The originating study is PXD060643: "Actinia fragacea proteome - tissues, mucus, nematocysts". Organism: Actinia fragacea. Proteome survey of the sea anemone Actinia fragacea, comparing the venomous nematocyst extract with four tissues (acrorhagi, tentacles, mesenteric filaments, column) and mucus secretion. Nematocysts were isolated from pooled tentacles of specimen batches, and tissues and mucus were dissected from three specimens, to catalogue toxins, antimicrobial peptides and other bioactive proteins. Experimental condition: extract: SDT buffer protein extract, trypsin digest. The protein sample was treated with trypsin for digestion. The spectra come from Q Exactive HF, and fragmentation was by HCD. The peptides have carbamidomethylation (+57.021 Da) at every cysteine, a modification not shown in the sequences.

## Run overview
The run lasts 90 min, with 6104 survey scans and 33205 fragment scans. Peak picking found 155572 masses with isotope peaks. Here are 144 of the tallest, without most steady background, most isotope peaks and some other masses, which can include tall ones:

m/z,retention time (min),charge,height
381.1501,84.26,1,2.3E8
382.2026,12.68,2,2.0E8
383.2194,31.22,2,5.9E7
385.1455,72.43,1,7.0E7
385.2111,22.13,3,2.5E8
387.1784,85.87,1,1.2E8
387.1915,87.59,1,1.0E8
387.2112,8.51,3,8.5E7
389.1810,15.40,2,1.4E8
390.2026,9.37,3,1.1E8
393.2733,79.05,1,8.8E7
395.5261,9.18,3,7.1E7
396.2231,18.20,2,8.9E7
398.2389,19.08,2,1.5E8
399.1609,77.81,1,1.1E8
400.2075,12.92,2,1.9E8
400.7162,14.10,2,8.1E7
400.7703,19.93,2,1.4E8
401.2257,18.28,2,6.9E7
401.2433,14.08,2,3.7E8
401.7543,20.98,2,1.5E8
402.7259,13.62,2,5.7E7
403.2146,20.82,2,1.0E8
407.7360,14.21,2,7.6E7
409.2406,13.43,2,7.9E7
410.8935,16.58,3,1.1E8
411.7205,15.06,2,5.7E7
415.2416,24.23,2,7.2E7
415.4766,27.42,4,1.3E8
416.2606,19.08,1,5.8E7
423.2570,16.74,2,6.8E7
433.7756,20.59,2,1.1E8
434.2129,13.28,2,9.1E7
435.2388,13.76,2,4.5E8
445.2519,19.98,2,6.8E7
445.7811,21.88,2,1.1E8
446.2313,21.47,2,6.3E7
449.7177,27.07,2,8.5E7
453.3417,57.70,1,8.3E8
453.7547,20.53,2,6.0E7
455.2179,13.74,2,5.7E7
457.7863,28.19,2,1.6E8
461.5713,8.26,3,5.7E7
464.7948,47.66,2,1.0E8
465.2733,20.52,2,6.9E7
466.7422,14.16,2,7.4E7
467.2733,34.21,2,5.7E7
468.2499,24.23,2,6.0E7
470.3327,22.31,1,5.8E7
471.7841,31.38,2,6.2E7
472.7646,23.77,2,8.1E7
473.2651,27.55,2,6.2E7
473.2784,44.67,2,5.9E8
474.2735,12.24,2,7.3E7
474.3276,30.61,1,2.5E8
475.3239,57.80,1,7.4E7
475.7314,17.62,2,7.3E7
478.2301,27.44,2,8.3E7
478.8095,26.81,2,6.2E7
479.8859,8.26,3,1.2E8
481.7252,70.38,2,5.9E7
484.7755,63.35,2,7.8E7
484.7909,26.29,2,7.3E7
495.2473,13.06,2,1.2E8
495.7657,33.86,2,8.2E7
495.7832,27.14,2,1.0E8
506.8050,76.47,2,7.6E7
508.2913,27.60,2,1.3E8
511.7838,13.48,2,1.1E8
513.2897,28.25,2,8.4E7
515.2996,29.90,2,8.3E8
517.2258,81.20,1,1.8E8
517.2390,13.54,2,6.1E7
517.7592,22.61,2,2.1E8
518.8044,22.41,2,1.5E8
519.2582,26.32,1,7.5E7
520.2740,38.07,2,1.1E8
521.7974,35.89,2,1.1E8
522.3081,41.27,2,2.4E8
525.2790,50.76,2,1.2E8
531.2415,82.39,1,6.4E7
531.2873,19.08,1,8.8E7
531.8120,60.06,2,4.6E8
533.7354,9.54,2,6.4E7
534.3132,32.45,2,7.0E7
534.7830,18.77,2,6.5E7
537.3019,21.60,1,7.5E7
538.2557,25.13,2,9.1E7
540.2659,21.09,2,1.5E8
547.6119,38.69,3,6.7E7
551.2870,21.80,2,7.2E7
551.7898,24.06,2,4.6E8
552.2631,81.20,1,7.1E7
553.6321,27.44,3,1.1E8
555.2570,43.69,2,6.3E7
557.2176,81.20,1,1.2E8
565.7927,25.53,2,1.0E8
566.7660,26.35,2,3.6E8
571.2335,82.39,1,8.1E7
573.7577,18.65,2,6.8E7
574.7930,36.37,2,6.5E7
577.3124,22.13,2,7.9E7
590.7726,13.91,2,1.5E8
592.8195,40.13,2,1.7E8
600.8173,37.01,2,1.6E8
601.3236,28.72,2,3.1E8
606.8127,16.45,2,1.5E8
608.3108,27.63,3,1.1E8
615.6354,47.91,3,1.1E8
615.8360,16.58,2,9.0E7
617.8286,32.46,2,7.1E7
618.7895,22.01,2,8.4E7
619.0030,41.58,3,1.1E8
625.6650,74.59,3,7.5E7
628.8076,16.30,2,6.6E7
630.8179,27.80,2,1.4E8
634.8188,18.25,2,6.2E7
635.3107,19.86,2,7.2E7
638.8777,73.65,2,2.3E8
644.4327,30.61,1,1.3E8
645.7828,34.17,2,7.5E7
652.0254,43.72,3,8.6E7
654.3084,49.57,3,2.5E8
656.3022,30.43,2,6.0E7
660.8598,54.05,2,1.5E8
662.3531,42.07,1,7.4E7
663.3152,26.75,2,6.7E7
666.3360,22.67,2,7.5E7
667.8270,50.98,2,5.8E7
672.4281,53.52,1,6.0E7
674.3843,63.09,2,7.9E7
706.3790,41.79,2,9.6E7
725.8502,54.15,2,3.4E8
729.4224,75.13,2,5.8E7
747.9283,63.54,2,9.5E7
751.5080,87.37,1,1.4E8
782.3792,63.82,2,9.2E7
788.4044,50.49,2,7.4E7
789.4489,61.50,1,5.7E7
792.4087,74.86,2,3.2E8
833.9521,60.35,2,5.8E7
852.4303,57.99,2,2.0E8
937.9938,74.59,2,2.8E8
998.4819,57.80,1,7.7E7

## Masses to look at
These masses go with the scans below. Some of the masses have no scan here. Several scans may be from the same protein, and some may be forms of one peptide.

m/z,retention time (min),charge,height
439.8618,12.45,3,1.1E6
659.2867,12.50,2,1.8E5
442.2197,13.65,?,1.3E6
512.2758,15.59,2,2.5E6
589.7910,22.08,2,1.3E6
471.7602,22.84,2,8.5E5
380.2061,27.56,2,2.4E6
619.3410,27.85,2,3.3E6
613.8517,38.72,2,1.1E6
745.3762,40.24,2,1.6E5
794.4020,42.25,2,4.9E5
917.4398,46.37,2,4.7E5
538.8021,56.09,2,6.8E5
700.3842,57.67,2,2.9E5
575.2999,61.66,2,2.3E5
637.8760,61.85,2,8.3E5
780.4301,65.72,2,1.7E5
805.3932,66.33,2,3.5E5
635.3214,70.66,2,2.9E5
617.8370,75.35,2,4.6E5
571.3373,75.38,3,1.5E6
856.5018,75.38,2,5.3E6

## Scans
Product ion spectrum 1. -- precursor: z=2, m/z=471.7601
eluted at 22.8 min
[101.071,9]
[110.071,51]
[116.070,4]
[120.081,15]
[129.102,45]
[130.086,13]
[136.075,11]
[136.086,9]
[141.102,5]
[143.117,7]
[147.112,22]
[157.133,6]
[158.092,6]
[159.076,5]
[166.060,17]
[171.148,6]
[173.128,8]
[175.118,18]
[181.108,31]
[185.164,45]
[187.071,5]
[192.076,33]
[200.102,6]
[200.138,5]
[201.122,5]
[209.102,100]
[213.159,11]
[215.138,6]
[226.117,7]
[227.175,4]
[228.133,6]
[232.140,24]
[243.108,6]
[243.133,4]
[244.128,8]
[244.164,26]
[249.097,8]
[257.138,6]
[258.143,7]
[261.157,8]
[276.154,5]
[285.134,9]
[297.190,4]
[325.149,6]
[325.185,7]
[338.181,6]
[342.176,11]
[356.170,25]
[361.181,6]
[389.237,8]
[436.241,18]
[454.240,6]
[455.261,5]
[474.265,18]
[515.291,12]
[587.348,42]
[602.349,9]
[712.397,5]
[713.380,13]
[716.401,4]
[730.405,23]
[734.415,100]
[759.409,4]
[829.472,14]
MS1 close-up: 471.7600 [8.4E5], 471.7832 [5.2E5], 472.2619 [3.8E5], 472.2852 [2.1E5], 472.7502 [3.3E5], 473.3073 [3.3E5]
Possible peptides:
1. AHFILEGR 0.99
From: Serine/threonine-protein phosphatase (LOC116299393, A0A6P8ID42, Actinia tenebrosa)
Annotation:
- 110.071: imm. H
- 120.081: imm. F
- 158.092: y(1)-17
- 159.076: internal EG-28
- 175.118: y(1)
- 181.108: a(2)
- 187.071: internal EG
- 209.102: b(2)
- 215.138: internal LE-28
- 227.175: internal IL
- 232.140: y(2)
- 243.133: internal LE
- 257.138: internal HF-28
- 261.157: internal FI
- 285.134: internal HF
- 356.170: b(3)
- 361.181: y(3)
- 436.241: y(7)^2+
- 474.265: y(4)
- 587.348: y(5)
- 716.401: y(6)-18
- 734.415: y(6)

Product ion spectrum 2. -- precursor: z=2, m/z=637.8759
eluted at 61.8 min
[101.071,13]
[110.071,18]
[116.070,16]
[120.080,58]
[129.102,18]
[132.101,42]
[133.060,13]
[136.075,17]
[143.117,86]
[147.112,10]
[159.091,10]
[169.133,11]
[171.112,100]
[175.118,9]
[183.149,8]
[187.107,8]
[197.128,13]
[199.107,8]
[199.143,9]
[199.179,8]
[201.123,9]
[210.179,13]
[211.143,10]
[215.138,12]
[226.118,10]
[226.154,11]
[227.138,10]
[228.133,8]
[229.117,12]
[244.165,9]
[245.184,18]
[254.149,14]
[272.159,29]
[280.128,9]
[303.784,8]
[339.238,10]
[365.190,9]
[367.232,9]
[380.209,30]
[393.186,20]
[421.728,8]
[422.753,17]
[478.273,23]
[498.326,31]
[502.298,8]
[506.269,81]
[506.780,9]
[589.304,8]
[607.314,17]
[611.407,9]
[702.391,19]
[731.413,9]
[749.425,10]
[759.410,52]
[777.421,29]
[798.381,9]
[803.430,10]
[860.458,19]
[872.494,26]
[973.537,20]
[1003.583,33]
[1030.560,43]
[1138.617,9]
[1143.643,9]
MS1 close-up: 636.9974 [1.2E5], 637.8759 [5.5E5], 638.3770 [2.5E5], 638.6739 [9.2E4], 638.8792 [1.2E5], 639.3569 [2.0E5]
Possible peptides:
1. GLTPTGHLPVGLL 0.98
From: Serine/threonine-protein phosphatase (LOC116299393, A0A6P8ID42, Actinia tenebrosa)
Annotation:
- 110.071: imm. H
- 132.101: y(1)
- 143.117: a(2)
- 169.133: internal PV-28
- 171.112: b(2)
- 183.149: internal LP-28
- 197.128: internal PV
- 199.107: internal TP
- 211.143: internal LP
- 215.138: internal LT
- 244.165: a(3)
- 245.184: y(2)
- 254.149: b(3)-18
- 272.159: b(3)
- 367.232: internal LPVG
- 380.209: b(8)-18^2+
- 393.186: internal PTGH
- 478.273: b(10)-18^2+
- 498.326: y(5)
- 502.298: y(10)^2+
- 506.269: internal PTGHL
- 506.780: b(11)-18^2+
- 611.407: y(6)
- 749.425: a(8)
- 759.410: b(8)-18
- 777.421: b(8)
- 973.537: b(10)
- 1003.583: y(10)
- 1030.560: b(11)
- 1143.643: b(12)

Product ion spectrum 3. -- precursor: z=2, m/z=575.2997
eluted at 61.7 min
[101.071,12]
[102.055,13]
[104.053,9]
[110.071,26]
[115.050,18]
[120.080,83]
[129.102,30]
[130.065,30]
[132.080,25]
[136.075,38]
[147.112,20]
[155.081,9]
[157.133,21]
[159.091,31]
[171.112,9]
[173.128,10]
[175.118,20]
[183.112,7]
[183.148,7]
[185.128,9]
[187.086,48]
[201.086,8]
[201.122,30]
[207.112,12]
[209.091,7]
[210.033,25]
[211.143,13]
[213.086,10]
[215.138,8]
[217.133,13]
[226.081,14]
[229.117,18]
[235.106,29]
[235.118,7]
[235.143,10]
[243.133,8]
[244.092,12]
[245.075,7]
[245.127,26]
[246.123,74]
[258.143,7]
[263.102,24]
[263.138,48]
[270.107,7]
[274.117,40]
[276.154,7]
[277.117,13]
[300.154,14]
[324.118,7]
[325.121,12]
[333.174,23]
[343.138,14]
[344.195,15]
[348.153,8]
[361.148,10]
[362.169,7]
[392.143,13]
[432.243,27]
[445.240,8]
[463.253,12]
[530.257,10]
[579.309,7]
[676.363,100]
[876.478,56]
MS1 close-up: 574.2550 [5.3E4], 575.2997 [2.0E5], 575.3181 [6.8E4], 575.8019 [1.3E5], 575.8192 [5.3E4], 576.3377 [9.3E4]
Possible peptides:
1. SWSLPFVGEK 0.99
From: Serine/threonine-protein phosphatase (LOC116299393, A0A6P8ID42, Actinia tenebrosa)
Annotation:
- 102.055: imm. E
- 120.080: imm. F
- 129.102: y(1)-18
- 147.112: y(1)
- 159.091: imm. W
- 246.123: a(2)
- 258.143: y(2)-18
- 274.117: b(2)
- 276.154: y(2)
- 333.174: y(3)
- 343.138: b(3)-18
- 344.195: internal PFV
- 361.148: b(3)
- 432.243: y(4)
- 445.240: internal SLPF
- 530.257: internal PFVGE
- 579.309: y(5)
- 676.363: y(6)
- 876.478: y(8)

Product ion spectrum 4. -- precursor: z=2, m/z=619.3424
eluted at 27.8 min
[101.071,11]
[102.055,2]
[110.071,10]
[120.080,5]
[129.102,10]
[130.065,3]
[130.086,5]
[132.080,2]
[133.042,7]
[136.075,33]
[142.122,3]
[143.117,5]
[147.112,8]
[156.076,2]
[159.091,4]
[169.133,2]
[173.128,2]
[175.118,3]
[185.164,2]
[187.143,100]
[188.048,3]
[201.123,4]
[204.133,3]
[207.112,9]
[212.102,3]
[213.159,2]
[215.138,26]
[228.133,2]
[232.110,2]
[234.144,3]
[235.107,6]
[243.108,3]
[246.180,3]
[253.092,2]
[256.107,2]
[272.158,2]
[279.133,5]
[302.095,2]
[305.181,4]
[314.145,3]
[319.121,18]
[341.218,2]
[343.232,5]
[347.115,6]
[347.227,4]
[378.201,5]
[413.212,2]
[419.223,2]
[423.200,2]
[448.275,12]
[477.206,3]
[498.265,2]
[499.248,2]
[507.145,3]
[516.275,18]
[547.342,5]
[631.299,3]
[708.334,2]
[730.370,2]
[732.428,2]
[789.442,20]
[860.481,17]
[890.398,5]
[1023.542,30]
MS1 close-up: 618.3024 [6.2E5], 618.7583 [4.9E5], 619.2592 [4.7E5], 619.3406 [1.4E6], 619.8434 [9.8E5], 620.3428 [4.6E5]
Possible peptides:
1. TIYAGNAVTTVK 0.99
From: Electron transfer flavoprotein subunit alpha (LOC116297087, A0A6P8HXJ6, Actinia tenebrosa)
Annotation:
- 129.102: y(1)-18
- 130.086: y(1)-17
- 136.075: imm. Y
- 147.112: y(1)
- 173.128: internal VT-28
- 187.143: a(2)
- 201.123: internal VT
- 207.112: internal YA-28
- 215.138: b(2)
- 235.107: internal YA
- 243.108: internal AGN
- 246.180: y(2)
- 272.158: internal AVT
- 314.145: internal AGNA
- 347.227: y(3)
- 378.201: b(3)
- 448.275: y(4)
- 547.342: y(5)
- 732.428: y(7)
- 789.442: y(8)
- 860.481: y(9)
- 1023.542: y(10)

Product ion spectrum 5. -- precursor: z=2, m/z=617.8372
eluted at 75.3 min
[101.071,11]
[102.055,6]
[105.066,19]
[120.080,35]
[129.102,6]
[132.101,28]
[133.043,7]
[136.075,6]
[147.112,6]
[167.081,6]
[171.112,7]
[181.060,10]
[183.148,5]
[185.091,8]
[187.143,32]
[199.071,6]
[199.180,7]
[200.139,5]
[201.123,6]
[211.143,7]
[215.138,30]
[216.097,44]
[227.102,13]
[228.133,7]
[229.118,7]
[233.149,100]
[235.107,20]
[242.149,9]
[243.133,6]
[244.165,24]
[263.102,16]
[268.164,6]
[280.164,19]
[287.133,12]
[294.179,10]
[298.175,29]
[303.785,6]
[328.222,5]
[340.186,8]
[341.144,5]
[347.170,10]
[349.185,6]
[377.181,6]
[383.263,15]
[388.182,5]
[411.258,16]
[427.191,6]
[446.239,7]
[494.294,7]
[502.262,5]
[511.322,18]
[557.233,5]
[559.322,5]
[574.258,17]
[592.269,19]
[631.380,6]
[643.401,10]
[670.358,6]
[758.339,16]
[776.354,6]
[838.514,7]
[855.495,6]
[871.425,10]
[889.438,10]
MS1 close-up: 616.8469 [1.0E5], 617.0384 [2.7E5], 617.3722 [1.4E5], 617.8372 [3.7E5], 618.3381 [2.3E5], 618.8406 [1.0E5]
Possible peptides:
1. SQATGFPSLITI 0.99
From: Serine/threonine-protein phosphatase (LOC116299393, A0A6P8ID42, Actinia tenebrosa)
Annotation:
- 101.071: imm. Q
- 120.080: imm. F
- 132.101: y(1)
- 167.081: internal PS-18
- 185.091: internal PS
- 199.071: b(2)-17
- 201.123: internal SL
- 215.138: y(2)-18
- 216.097: b(2)
- 233.149: y(2)
- 280.164: internal PSL-18
- 287.133: b(3)
- 298.175: internal PSL
- 328.222: y(3)-18
- 377.181: internal ATGF
- 388.182: b(4)
- 411.258: internal PSLI
- 427.191: b(5)-18
- 574.258: b(6)-18
- 592.269: b(6)
- 643.401: y(6)
- 758.339: b(8)-18
- 776.354: b(8)
- 871.425: b(9)-18
- 889.438: b(9)

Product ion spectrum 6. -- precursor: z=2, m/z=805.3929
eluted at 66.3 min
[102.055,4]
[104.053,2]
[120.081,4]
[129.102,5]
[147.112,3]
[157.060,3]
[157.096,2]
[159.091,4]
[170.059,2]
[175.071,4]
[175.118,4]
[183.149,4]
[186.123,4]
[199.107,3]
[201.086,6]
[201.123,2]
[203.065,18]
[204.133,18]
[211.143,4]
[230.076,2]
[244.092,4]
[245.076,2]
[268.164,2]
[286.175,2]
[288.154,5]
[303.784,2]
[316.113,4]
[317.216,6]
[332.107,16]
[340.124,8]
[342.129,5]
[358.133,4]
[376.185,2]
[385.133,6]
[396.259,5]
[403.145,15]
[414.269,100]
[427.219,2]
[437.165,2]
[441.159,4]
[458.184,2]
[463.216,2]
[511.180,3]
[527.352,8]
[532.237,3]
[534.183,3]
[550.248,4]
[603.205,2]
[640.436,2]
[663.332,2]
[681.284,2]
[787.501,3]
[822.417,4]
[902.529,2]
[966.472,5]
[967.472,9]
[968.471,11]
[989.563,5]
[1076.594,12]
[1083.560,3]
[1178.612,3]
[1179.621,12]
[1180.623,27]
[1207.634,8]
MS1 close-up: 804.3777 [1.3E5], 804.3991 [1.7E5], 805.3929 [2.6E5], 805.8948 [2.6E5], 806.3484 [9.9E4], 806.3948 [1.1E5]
Possible peptides:
1. SDEAMSSDFLIPLGK 0.99
From: Pyruvate dehydrogenase E1 component subunit beta (LOC116303270, A0A6P8IP33, Actinia tenebrosa)
Annotation:
- 102.055: imm. E
- 104.053: imm. M
- 120.081: imm. F
- 129.102: y(1)-18
- 147.112: y(1)
- 175.071: a(2)
- 183.149: internal IP-28
- 186.123: y(2)-18
- 201.086: internal EA
- 203.065: b(2)
- 204.133: y(2)
- 211.143: internal IP
- 245.076: internal DE
- 268.164: internal PLG
- 316.113: internal DEA
- 317.216: y(3)
- 332.107: b(3)
- 376.185: internal DFL
- 385.133: b(4)-18
- 396.259: y(4)-18
- 403.145: b(4)
- 414.269: y(4)
- 437.165: internal SSDF
- 463.216: internal SDFL
- 527.352: y(5)
- 534.183: b(5)
- 603.205: b(6)-18
- 640.436: y(6)
- 787.501: y(7)
- 902.529: y(8)
- 989.563: y(9)
- 1076.594: y(10)
- 1207.634: y(11)

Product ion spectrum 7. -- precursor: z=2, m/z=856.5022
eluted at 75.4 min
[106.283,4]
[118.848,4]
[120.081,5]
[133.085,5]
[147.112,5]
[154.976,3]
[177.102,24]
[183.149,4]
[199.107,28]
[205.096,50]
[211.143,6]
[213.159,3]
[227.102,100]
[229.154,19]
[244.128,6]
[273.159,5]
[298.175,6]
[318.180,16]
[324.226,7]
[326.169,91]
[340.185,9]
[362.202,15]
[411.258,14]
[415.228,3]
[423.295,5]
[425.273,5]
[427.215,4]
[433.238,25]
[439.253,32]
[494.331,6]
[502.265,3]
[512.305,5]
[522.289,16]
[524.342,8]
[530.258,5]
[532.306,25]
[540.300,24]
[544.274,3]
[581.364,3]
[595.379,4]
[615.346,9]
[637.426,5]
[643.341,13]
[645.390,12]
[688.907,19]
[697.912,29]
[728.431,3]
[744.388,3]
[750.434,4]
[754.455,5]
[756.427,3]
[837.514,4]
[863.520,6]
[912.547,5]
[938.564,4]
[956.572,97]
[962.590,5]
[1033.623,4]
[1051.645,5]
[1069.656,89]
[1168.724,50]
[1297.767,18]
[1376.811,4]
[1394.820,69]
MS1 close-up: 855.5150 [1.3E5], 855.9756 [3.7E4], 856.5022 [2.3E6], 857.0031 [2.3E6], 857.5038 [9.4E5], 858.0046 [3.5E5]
Possible peptides:
1. GFLPEVLTPLIVASQK 0.99
From: Electron transfer flavoprotein subunit alpha (LOC116297087, A0A6P8HXJ6, Actinia tenebrosa)
Annotation:
- 120.081: imm. F
- 147.112: y(1)
- 177.102: a(2)
- 183.149: internal LP-28
- 199.107: internal TP
- 205.096: b(2)
- 211.143: internal LP
- 213.159: internal VL
- 227.102: internal PE
- 318.180: b(3)
- 324.226: internal PLI
- 326.169: internal PEV
- 340.185: internal LPE
- 362.202: y(3)
- 411.258: internal VLTP
- 415.228: b(4)
- 423.295: internal PLIV
- 425.273: internal LTPL
- 433.238: y(4)
- 439.253: internal LPEV
- 494.331: internal PLIVA
- 532.306: y(5)
- 540.300: internal PEVLT
- 544.274: b(5)
- 581.364: internal PLIVAS
- 615.346: a(6)
- 643.341: b(6)
- 645.390: y(6)
- 688.907: y(13)-18^2+
- 697.912: y(13)^2+
- 728.431: a(7)
- 754.455: y(14)^2+
- 756.427: b(7)
- 837.514: y(8)-18
- 938.564: y(9)-18
- 956.572: y(9)
- 1051.645: y(10)-18
- 1069.656: y(10)
- 1168.724: y(11)
- 1297.767: y(12)
- 1376.811: y(13)-18
- 1394.820: y(13)

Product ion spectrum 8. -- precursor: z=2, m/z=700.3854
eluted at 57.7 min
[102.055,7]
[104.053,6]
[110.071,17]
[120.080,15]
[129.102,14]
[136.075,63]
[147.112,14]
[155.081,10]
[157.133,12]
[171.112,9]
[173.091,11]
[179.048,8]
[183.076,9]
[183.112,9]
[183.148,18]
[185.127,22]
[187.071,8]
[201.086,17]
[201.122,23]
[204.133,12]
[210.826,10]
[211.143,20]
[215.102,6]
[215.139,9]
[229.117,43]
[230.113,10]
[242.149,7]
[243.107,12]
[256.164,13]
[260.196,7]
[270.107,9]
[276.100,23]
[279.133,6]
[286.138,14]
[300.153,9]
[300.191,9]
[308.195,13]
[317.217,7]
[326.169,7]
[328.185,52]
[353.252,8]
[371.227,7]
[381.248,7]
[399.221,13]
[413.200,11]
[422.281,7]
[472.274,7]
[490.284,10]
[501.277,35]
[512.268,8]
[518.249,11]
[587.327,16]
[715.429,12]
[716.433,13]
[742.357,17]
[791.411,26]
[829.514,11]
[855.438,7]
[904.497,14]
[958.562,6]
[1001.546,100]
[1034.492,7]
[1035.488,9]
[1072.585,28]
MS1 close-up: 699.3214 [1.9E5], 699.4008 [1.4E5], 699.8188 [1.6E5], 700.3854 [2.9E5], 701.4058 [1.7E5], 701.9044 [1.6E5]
Possible peptides:
1. LDVAPLSDVTEIK 0.99
From: Electron transfer flavoprotein subunit alpha (LOC116297087, A0A6P8HXJ6, Actinia tenebrosa)
Annotation:
- 102.055: imm. E
- 129.102: y(1)-18
- 147.112: y(1)
- 201.122: a(2)
- 229.117: b(2)
- 260.196: y(2)
- 286.138: internal DVA
- 300.191: a(3)
- 328.185: b(3)
- 371.227: y(3)-18
- 381.248: internal VAPL
- 399.221: b(4)
- 413.200: internal PLSD
- 472.274: y(4)-18
- 490.284: y(4)
- 501.277: y(9)^2+
- 512.268: internal PLSDV
- 791.411: y(7)
- 904.497: y(8)
- 1001.546: y(9)
- 1072.585: y(10)

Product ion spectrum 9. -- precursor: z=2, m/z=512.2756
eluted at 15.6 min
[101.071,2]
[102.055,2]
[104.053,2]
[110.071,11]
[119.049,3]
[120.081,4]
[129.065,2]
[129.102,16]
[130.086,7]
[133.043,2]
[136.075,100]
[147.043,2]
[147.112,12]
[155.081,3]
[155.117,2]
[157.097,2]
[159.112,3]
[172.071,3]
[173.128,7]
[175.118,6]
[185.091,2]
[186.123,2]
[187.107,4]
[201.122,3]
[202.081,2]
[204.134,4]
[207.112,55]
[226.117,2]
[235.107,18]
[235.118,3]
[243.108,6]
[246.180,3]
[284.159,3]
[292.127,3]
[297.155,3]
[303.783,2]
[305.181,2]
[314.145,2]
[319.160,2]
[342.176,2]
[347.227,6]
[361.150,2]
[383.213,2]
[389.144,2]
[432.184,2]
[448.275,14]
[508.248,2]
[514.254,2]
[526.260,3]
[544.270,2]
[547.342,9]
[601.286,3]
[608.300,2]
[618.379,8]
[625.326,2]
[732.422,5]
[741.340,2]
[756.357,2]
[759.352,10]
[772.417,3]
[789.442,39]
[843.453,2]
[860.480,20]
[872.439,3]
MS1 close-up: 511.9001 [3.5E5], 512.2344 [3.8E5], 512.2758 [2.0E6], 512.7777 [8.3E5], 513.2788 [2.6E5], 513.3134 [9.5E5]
Compared with scan 4, the neutral mass is about 214.13 Da lighter. Shared peaks include that scan's y(1), y(2), y(3), y(4), y(5), y(7), y(8) and y(9).
Possible peptides:
1. YAGNAVTTVK 0.99
From: Electron transfer flavoprotein subunit alpha (LOC116297087, A0A6P8HXJ6, Actinia tenebrosa)
Annotation:
- 101.071: internal AG-28
- 129.065: internal AG
- 129.102: y(1)-18
- 130.086: y(1)-17
- 136.075: imm. Y
- 147.112: y(1)
- 172.071: internal GN
- 173.128: internal VT-28
- 201.122: internal VT
- 207.112: a(2)
- 235.107: b(2)
- 243.108: internal AGN
- 246.180: y(2)
- 292.127: b(3)
- 314.145: internal AGNA
- 342.176: internal GNAV
- 347.227: y(3)
- 389.144: b(4)-17
- 448.275: y(4)
- 547.342: y(5)
- 618.379: y(6)
- 732.422: y(7)
- 772.417: y(8)-17
- 789.442: y(8)
- 843.453: y(9)-17
- 860.480: y(9)

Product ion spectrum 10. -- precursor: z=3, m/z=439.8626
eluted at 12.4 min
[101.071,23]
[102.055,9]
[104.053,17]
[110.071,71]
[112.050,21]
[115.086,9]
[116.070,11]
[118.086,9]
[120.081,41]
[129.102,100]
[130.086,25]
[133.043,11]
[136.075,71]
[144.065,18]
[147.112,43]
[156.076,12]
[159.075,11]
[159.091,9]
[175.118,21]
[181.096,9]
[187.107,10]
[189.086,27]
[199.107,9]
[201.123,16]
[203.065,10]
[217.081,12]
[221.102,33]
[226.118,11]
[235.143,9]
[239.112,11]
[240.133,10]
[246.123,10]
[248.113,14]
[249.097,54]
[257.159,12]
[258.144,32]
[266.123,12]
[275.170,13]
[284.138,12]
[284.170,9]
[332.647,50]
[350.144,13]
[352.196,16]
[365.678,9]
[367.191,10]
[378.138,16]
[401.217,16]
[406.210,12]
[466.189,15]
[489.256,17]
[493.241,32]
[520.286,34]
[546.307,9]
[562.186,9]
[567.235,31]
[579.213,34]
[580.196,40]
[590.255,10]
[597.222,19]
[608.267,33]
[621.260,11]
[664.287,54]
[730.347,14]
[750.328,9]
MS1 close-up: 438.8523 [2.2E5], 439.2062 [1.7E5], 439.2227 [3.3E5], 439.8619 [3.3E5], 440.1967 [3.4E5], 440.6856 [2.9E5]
Possible peptides:
1. QHESDLDSMQK 0.99
From: Tropomyosin-2-like (LOC116295717, A0A6P8I3W1, Actinia tenebrosa)
Annotation:
- 101.071: a(1)
- 102.055: imm. E
- 104.053: imm. M
- 110.071: imm. H
- 129.102: y(1)-18
- 130.086: y(1)-17
- 147.112: y(1)
- 248.113: b(2)-18
- 249.097: b(2)-17
- 257.159: y(2)-18
- 258.144: y(2)-17
- 266.123: b(2)
- 275.170: y(2)
- 378.138: b(3)-17
- 406.210: y(3)
- 493.241: y(4)
- 579.213: b(5)-18
- 580.196: b(5)-17
- 590.255: y(5)-18
- 597.222: b(5)
- 608.267: y(5)

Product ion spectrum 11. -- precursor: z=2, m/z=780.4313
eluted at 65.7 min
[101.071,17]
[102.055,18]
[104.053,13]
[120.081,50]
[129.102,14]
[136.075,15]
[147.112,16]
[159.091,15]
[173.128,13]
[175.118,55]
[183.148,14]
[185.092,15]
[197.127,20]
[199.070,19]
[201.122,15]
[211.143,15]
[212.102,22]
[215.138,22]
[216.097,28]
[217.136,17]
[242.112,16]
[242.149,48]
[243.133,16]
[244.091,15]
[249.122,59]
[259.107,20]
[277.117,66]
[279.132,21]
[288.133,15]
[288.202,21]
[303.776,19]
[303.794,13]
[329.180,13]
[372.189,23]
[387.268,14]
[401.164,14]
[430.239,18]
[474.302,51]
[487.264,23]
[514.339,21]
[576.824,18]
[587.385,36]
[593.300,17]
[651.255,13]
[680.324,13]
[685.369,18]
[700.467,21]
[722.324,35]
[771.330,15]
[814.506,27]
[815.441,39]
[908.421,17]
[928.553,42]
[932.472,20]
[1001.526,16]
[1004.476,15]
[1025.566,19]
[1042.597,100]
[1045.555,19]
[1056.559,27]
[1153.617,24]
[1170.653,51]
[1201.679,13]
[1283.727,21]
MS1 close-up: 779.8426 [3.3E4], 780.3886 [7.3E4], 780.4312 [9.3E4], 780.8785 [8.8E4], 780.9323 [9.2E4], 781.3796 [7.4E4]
Possible peptides:
1. EFLQNNNLLSVIR 0.99
From: Serine/threonine-protein phosphatase (LOC116299393, A0A6P8ID42, Actinia tenebrosa)
Annotation:
- 101.071: imm. Q
- 102.055: a(1)
- 120.081: imm. F
- 173.128: internal LS-28
- 175.118: y(1)
- 201.122: internal LS
- 242.149: internal LQ
- 249.122: a(2)
- 259.107: b(2)-18
- 277.117: b(2)
- 288.202: y(2)
- 372.189: b(3)-18
- 387.268: y(3)
- 474.302: y(4)
- 576.824: y(10)-18^2+
- 587.385: y(5)
- 700.467: y(6)
- 814.506: y(7)
- 928.553: y(8)
- 1025.566: y(9)-17
- 1042.597: y(9)
- 1153.617: y(10)-17
- 1170.653: y(10)
- 1283.727: y(11)

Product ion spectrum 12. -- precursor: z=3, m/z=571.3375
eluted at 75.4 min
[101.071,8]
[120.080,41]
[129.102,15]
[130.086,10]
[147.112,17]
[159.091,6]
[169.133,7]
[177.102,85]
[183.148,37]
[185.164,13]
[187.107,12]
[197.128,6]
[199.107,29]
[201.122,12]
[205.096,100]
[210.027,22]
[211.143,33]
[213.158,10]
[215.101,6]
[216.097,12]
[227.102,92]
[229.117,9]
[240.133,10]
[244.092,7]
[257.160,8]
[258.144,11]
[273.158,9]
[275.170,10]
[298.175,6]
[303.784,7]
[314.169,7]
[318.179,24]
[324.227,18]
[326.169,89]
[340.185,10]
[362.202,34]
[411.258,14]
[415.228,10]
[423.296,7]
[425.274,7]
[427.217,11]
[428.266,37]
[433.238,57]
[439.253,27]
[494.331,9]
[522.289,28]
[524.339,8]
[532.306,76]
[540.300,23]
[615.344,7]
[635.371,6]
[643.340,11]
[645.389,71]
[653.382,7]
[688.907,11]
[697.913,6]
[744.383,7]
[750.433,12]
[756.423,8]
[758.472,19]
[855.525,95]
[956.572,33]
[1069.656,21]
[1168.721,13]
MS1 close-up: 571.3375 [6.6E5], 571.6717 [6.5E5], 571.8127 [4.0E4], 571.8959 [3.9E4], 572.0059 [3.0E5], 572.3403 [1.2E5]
Same neutral mass as scan 7, at another charge and at about the same time. Recurring here: scan 7's y(3), y(4), y(5), y(6), y(9), y(10), y(11) and y(13)^2+.
Possible peptides:
1. GFLPEVLTPLIVASQK 0.99
From: Electron transfer flavoprotein subunit alpha (LOC116297087, A0A6P8HXJ6, Actinia tenebrosa)
Annotation:
- 101.071: imm. Q
- 120.080: imm. F
- 129.102: y(1)-18
- 130.086: y(1)-17
- 147.112: y(1)
- 177.102: a(2)
- 183.148: internal LP-28
- 185.164: internal VL-28
- 199.107: internal TP
- 201.122: internal EV-28
- 205.096: b(2)
- 211.143: internal LP
- 213.158: internal VL
- 216.097: internal SQ
- 227.102: internal PE
- 229.117: internal EV
- 257.160: y(2)-18
- 258.144: y(2)-17
- 275.170: y(2)
- 318.179: b(3)
- 324.227: internal PLI
- 326.169: internal PEV
- 340.185: internal LPE
- 362.202: y(3)
- 411.258: internal VLTP
- 415.228: b(4)
- 423.296: internal PLIV
- 425.274: internal LTPL
- 428.266: y(8)^2+
- 433.238: y(4)
- 439.253: internal LPEV
- 494.331: internal PLIVA
- 532.306: y(5)
- 540.300: internal PEVLT
- 615.344: a(6)
- 643.340: b(6)
- 645.389: y(6)
- 688.907: y(13)-18^2+
- 697.913: y(13)^2+
- 756.423: b(7)
- 758.472: y(7)
- 855.525: y(8)
- 956.572: y(9)
- 1069.656: y(10)
- 1168.721: y(11)

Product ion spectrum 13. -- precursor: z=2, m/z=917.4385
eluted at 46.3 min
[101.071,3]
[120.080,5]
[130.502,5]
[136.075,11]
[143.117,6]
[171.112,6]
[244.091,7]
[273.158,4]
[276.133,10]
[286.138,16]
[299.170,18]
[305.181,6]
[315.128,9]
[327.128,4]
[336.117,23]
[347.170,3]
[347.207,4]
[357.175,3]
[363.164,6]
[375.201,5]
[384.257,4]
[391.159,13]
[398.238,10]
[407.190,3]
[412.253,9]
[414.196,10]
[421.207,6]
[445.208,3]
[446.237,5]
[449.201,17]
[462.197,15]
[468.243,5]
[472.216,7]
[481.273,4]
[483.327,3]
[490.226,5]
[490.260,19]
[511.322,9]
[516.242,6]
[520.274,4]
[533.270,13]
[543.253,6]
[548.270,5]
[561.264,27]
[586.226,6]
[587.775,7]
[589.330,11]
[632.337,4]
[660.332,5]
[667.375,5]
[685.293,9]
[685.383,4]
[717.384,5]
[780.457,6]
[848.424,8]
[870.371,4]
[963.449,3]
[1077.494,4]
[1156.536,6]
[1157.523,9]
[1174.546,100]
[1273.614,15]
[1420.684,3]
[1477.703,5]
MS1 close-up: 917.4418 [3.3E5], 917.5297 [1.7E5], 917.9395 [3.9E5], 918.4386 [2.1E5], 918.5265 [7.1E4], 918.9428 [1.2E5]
Possible peptides:
1. AVDAGFVPNDMQVGQTGK 0.99
From: Electron transfer flavoprotein subunit alpha (LOC116297087, A0A6P8HXJ6, Actinia tenebrosa)
Annotation:
- 101.071: imm. Q
- 120.080: imm. F
- 143.117: a(2)
- 171.112: b(2)
- 244.091: internal DAG
- 276.133: internal AGF
- 286.138: b(3)
- 305.181: y(3)
- 327.128: internal PND
- 357.175: b(4)
- 375.201: internal AGFV
- 391.159: internal DAGF
- 414.196: b(5)
- 490.260: y(5)
- 533.270: a(6)
- 543.253: b(6)-18
- 561.264: b(6)
- 586.226: internal PNDMQ
- 587.775: y(11)^2+
- 589.330: y(6)
- 632.337: a(7)
- 660.332: b(7)
- 685.293: internal PNDMQV
- 717.384: y(7)
- 848.424: y(8)
- 963.449: y(9)
- 1077.494: y(10)
- 1156.536: y(11)-18
- 1157.523: y(11)-17
- 1174.546: y(11)
- 1273.614: y(12)
- 1420.684: y(13)
- 1477.703: y(14)

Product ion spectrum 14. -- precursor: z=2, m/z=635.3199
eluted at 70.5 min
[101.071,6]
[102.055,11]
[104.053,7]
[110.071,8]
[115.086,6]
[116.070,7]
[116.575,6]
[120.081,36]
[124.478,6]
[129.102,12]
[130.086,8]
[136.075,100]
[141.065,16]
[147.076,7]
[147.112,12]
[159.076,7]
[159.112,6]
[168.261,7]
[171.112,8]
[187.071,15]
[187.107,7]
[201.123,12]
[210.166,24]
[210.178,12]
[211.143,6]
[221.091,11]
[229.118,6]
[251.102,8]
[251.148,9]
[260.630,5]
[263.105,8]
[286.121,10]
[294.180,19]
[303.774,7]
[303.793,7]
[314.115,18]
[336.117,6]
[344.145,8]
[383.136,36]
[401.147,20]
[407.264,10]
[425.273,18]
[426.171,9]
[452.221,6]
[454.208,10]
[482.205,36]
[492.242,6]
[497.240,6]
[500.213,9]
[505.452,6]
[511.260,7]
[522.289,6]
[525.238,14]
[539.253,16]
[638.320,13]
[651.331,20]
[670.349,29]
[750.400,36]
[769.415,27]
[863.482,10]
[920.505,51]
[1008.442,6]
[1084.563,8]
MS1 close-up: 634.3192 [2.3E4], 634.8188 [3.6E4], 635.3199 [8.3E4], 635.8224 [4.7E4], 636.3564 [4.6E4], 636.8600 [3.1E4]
Possible peptides:
1. ADYGLVEDLFK 0.99
From: Electron transfer flavoprotein subunit alpha (LOC116297087, A0A6P8HXJ6, Actinia tenebrosa)
Annotation:
- 102.055: imm. E
- 120.081: imm. F
- 129.102: y(1)-18
- 130.086: y(1)-17
- 136.075: imm. Y
- 147.112: y(1)
- 159.076: a(2)
- 187.071: b(2)
- 294.180: y(2)
- 336.117: internal DYG
- 344.145: internal VED
- 407.264: y(3)
- 522.289: y(4)
- 651.331: y(5)
- 750.400: y(6)
- 863.482: y(7)
- 920.505: y(8)

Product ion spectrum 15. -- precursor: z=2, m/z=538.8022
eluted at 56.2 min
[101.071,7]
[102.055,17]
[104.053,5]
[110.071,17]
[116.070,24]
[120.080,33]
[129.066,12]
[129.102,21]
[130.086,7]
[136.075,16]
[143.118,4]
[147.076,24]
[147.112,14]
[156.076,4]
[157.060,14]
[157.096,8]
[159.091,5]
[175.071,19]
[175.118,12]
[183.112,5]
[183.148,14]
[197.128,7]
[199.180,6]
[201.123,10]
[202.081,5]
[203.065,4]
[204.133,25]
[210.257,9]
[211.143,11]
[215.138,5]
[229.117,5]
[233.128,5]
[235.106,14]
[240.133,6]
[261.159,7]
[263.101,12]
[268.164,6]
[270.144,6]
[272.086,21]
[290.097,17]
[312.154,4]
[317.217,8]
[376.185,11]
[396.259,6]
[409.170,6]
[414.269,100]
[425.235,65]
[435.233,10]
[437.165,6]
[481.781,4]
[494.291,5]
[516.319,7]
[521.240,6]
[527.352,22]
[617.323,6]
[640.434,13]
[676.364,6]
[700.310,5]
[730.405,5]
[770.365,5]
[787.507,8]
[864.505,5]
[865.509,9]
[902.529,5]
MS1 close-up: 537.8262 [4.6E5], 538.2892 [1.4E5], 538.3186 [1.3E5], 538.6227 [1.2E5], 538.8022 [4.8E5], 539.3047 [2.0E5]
Against scan 6, this peptide measures about 533.18 Da lighter. The peaks in common include that scan's y(1), y(2), y(3), y(4), y(5), y(6), y(7) and y(8).
Possible peptides:
1. SSDFLIPLGK 0.99
From: Pyruvate dehydrogenase E1 component subunit beta (LOC116303270, A0A6P8IP33, Actinia tenebrosa)
Annotation:
- 120.080: imm. F
- 129.102: y(1)-18
- 130.086: y(1)-17
- 147.076: a(2)
- 147.112: y(1)
- 157.060: b(2)-18
- 175.071: b(2)
- 183.148: internal IP-28
- 203.065: internal SD
- 204.133: y(2)
- 211.143: internal IP
- 235.106: internal DF-28
- 261.159: internal FL
- 263.101: internal DF
- 268.164: internal PLG
- 272.086: b(3)-18
- 290.097: b(3)
- 317.217: y(3)
- 376.185: internal DFL
- 396.259: y(4)-18
- 409.170: a(4)
- 414.269: y(4)
- 437.165: b(4)
- 527.352: y(5)
- 640.434: y(6)
- 787.507: y(7)
- 902.529: y(8)

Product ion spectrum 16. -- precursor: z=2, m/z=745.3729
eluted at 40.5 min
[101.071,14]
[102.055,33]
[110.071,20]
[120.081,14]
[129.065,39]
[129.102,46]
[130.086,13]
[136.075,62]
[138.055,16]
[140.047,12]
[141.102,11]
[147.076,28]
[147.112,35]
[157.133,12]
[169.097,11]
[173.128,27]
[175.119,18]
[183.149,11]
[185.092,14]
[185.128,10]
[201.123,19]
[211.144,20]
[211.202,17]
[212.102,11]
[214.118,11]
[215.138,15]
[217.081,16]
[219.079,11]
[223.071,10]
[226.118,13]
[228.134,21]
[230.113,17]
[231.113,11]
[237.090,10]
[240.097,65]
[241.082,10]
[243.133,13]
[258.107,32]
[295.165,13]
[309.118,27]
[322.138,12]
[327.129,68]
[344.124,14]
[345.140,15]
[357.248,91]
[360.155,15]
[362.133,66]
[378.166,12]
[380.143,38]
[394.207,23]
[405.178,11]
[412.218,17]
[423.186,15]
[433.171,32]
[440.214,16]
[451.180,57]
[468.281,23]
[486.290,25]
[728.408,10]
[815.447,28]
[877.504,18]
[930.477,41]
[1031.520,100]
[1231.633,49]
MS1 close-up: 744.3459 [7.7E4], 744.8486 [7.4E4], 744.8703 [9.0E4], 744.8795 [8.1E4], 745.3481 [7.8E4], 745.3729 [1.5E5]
Possible peptides:
1. EQSITDSEIEPLK with an M+1 precursor 0.99
From: TRAF3-interacting protein 1 (LOC116295474, A0A6P8HRY7, Actinia tenebrosa)
Annotation:
- 101.071: imm. Q
- 102.055: a(1)
- 129.102: y(1)-18
- 130.086: y(1)-17
- 147.112: y(1)
- 173.128: internal SI-28
- 183.149: internal PL-28
- 201.123: internal SI
- 211.144: internal PL
- 215.138: internal IT
- 217.081: internal TD
- 230.113: a(2)
- 240.097: b(2)-18
- 241.082: b(2)-17
- 243.133: internal EI
- 258.107: b(2)
- 327.129: b(3)-18
- 345.140: b(3)
- 357.248: y(3)
- 440.214: b(4)-18
- 468.281: y(4)-18
- 486.290: y(4)
- 815.447: y(7)
- 930.477: y(8)
- 1031.520: y(9)
- 1231.633: y(11)

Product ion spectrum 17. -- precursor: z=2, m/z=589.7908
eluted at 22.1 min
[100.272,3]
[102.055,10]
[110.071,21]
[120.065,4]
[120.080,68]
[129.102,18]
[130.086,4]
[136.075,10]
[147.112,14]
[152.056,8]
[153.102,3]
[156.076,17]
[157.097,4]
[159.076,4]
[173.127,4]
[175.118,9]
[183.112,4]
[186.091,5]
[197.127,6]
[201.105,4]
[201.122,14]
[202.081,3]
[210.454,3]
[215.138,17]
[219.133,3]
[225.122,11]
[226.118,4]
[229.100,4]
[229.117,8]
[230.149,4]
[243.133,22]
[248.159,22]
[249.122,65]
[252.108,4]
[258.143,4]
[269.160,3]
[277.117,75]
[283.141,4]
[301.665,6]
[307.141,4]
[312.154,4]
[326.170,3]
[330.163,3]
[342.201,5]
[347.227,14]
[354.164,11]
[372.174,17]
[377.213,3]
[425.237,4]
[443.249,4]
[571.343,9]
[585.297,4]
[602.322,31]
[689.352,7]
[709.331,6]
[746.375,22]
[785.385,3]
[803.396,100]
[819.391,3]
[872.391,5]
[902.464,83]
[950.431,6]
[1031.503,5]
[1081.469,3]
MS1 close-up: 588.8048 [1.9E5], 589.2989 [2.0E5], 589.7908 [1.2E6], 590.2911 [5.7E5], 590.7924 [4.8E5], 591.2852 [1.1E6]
Possible peptides:
1. FEVGGSPQTTR 0.99
From: Serine/threonine-protein phosphatase (LOC116299393, A0A6P8ID42, Actinia tenebrosa)
Annotation:
- 102.055: imm. E
- 120.080: imm. F
- 129.102: internal VG-28
- 157.097: internal VG
- 175.118: y(1)
- 201.122: internal EV-28
- 202.081: internal GGS
- 226.118: internal PQ
- 229.117: internal EV
- 249.122: a(2)
- 277.117: b(2)
- 301.665: y(5)^2+
- 377.213: y(3)
- 585.297: y(5)-17
- 602.322: y(5)
- 689.352: y(6)
- 746.375: y(7)
- 785.385: y(8)-18
- 803.396: y(8)
- 902.464: y(9)
- 1031.503: y(10)

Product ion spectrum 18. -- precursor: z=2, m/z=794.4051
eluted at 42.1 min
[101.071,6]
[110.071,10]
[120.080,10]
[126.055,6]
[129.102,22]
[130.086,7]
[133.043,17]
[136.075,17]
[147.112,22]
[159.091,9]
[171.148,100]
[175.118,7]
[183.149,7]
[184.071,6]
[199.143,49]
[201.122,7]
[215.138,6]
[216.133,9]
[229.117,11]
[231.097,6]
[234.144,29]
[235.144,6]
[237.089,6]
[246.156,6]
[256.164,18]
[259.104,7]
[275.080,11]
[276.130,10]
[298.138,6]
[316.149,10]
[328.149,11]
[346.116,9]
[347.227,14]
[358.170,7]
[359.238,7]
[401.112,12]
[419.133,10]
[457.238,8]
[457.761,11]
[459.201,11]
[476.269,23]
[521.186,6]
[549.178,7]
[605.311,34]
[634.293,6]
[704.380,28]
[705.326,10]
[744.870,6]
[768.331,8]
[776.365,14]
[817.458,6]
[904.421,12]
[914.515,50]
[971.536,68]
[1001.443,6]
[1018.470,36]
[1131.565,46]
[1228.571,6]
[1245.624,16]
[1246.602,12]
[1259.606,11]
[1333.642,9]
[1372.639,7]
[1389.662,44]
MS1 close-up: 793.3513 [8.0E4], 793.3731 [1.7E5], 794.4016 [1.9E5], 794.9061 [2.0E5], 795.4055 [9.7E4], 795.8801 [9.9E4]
Possible peptides:
1. VVGSNCGPIVEELSK 0.99
From: Electron transfer flavoprotein subunit alpha (LOC116297087, A0A6P8HXJ6, Actinia tenebrosa)
Annotation:
- 129.102: y(1)-18
- 130.086: y(1)-17
- 133.043: imm. C(cam)
- 147.112: y(1)
- 171.148: a(2)
- 199.143: b(2)
- 201.122: internal LS
- 216.133: y(2)-18
- 229.117: internal VE
- 234.144: y(2)
- 256.164: b(3)
- 259.104: internal GSN
- 275.080: internal NC
- 347.227: y(3)
- 358.170: internal VGSN
- 419.133: internal GSNC
- 457.238: b(5)
- 457.761: y(8)^2+
- 476.269: y(4)
- 605.311: y(5)
- 704.380: y(6)
- 744.870: y(14)^2+
- 817.458: y(7)
- 914.515: y(8)
- 971.536: y(9)
- 1131.565: y(10)
- 1228.571: y(11)-17
- 1372.639: y(13)-17
- 1389.662: y(13)

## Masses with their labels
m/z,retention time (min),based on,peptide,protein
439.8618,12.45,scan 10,QHESDLDSMQK,Tropomyosin-2-like (A0A6P8I3W1)
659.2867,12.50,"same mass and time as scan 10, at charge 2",QHESDLDSMQK,Tropomyosin-2-like (A0A6P8I3W1)
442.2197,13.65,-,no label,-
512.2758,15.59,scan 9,YAGNAVTTVK,Electron transfer flavoprotein subunit alpha (A0A6P8HXJ6)
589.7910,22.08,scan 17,FEVGGSPQTTR,Serine/threonine-protein phosphatase (A0A6P8ID42)
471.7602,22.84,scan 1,AHFILEGR,Serine/threonine-protein phosphatase (A0A6P8ID42)
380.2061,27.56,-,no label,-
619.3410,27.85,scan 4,TIYAGNAVTTVK,Electron transfer flavoprotein subunit alpha (A0A6P8HXJ6)
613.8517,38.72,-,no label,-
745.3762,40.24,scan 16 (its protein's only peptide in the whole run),EQSITDSEIEPLK with an M+1 precursor,TRAF3-interacting protein 1 (A0A6P8HRY7) (rests on one peptide)
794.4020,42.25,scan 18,VVGSNCGPIVEELSK,Electron transfer flavoprotein subunit alpha (A0A6P8HXJ6)
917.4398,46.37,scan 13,AVDAGFVPNDMQVGQTGK,Electron transfer flavoprotein subunit alpha (A0A6P8HXJ6)
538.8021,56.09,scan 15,SSDFLIPLGK,Pyruvate dehydrogenase E1 component subunit beta (A0A6P8IP33)
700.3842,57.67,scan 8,LDVAPLSDVTEIK,Electron transfer flavoprotein subunit alpha (A0A6P8HXJ6)
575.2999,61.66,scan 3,SWSLPFVGEK,Serine/threonine-protein phosphatase (A0A6P8ID42)
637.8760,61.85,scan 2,GLTPTGHLPVGLL,Serine/threonine-protein phosphatase (A0A6P8ID42)
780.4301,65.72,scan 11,EFLQNNNLLSVIR,Serine/threonine-protein phosphatase (A0A6P8ID42)
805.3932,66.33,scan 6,SDEAMSSDFLIPLGK,Pyruvate dehydrogenase E1 component subunit beta (A0A6P8IP33)
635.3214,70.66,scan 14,ADYGLVEDLFK,Electron transfer flavoprotein subunit alpha (A0A6P8HXJ6)
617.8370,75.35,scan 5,SQATGFPSLITI,Serine/threonine-protein phosphatase (A0A6P8ID42)
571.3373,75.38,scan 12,GFLPEVLTPLIVASQK,Electron transfer flavoprotein subunit alpha (A0A6P8HXJ6)
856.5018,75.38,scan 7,GFLPEVLTPLIVASQK,Electron transfer flavoprotein subunit alpha (A0A6P8HXJ6)

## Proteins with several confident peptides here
- Scans 1, 2, 3, 5, 11 and 17: 6 peptides of Serine/threonine-protein phosphatase (LOC116299393, A0A6P8ID42, Actinia tenebrosa). These scans cover residues 45-52, 99-109, 264-276, 291-302, 348-357 and 422-434 of its 481 residues.
- Scans 4, 7, 8, 9, 12, 13, 14 and 18: 7 peptides of Electron transfer flavoprotein subunit alpha (LOC116297087, A0A6P8HXJ6, Actinia tenebrosa). These scans cover residues 63-77, 94-109, 135-147, 155-166, 260-277 and 320-330 of its 339 residues.
- Scans 6 and 15: 2 peptides of Pyruvate dehydrogenase E1 component subunit beta (LOC116303270, A0A6P8IP33, Actinia tenebrosa). These scans cover residues 218-232 of its 365 residues.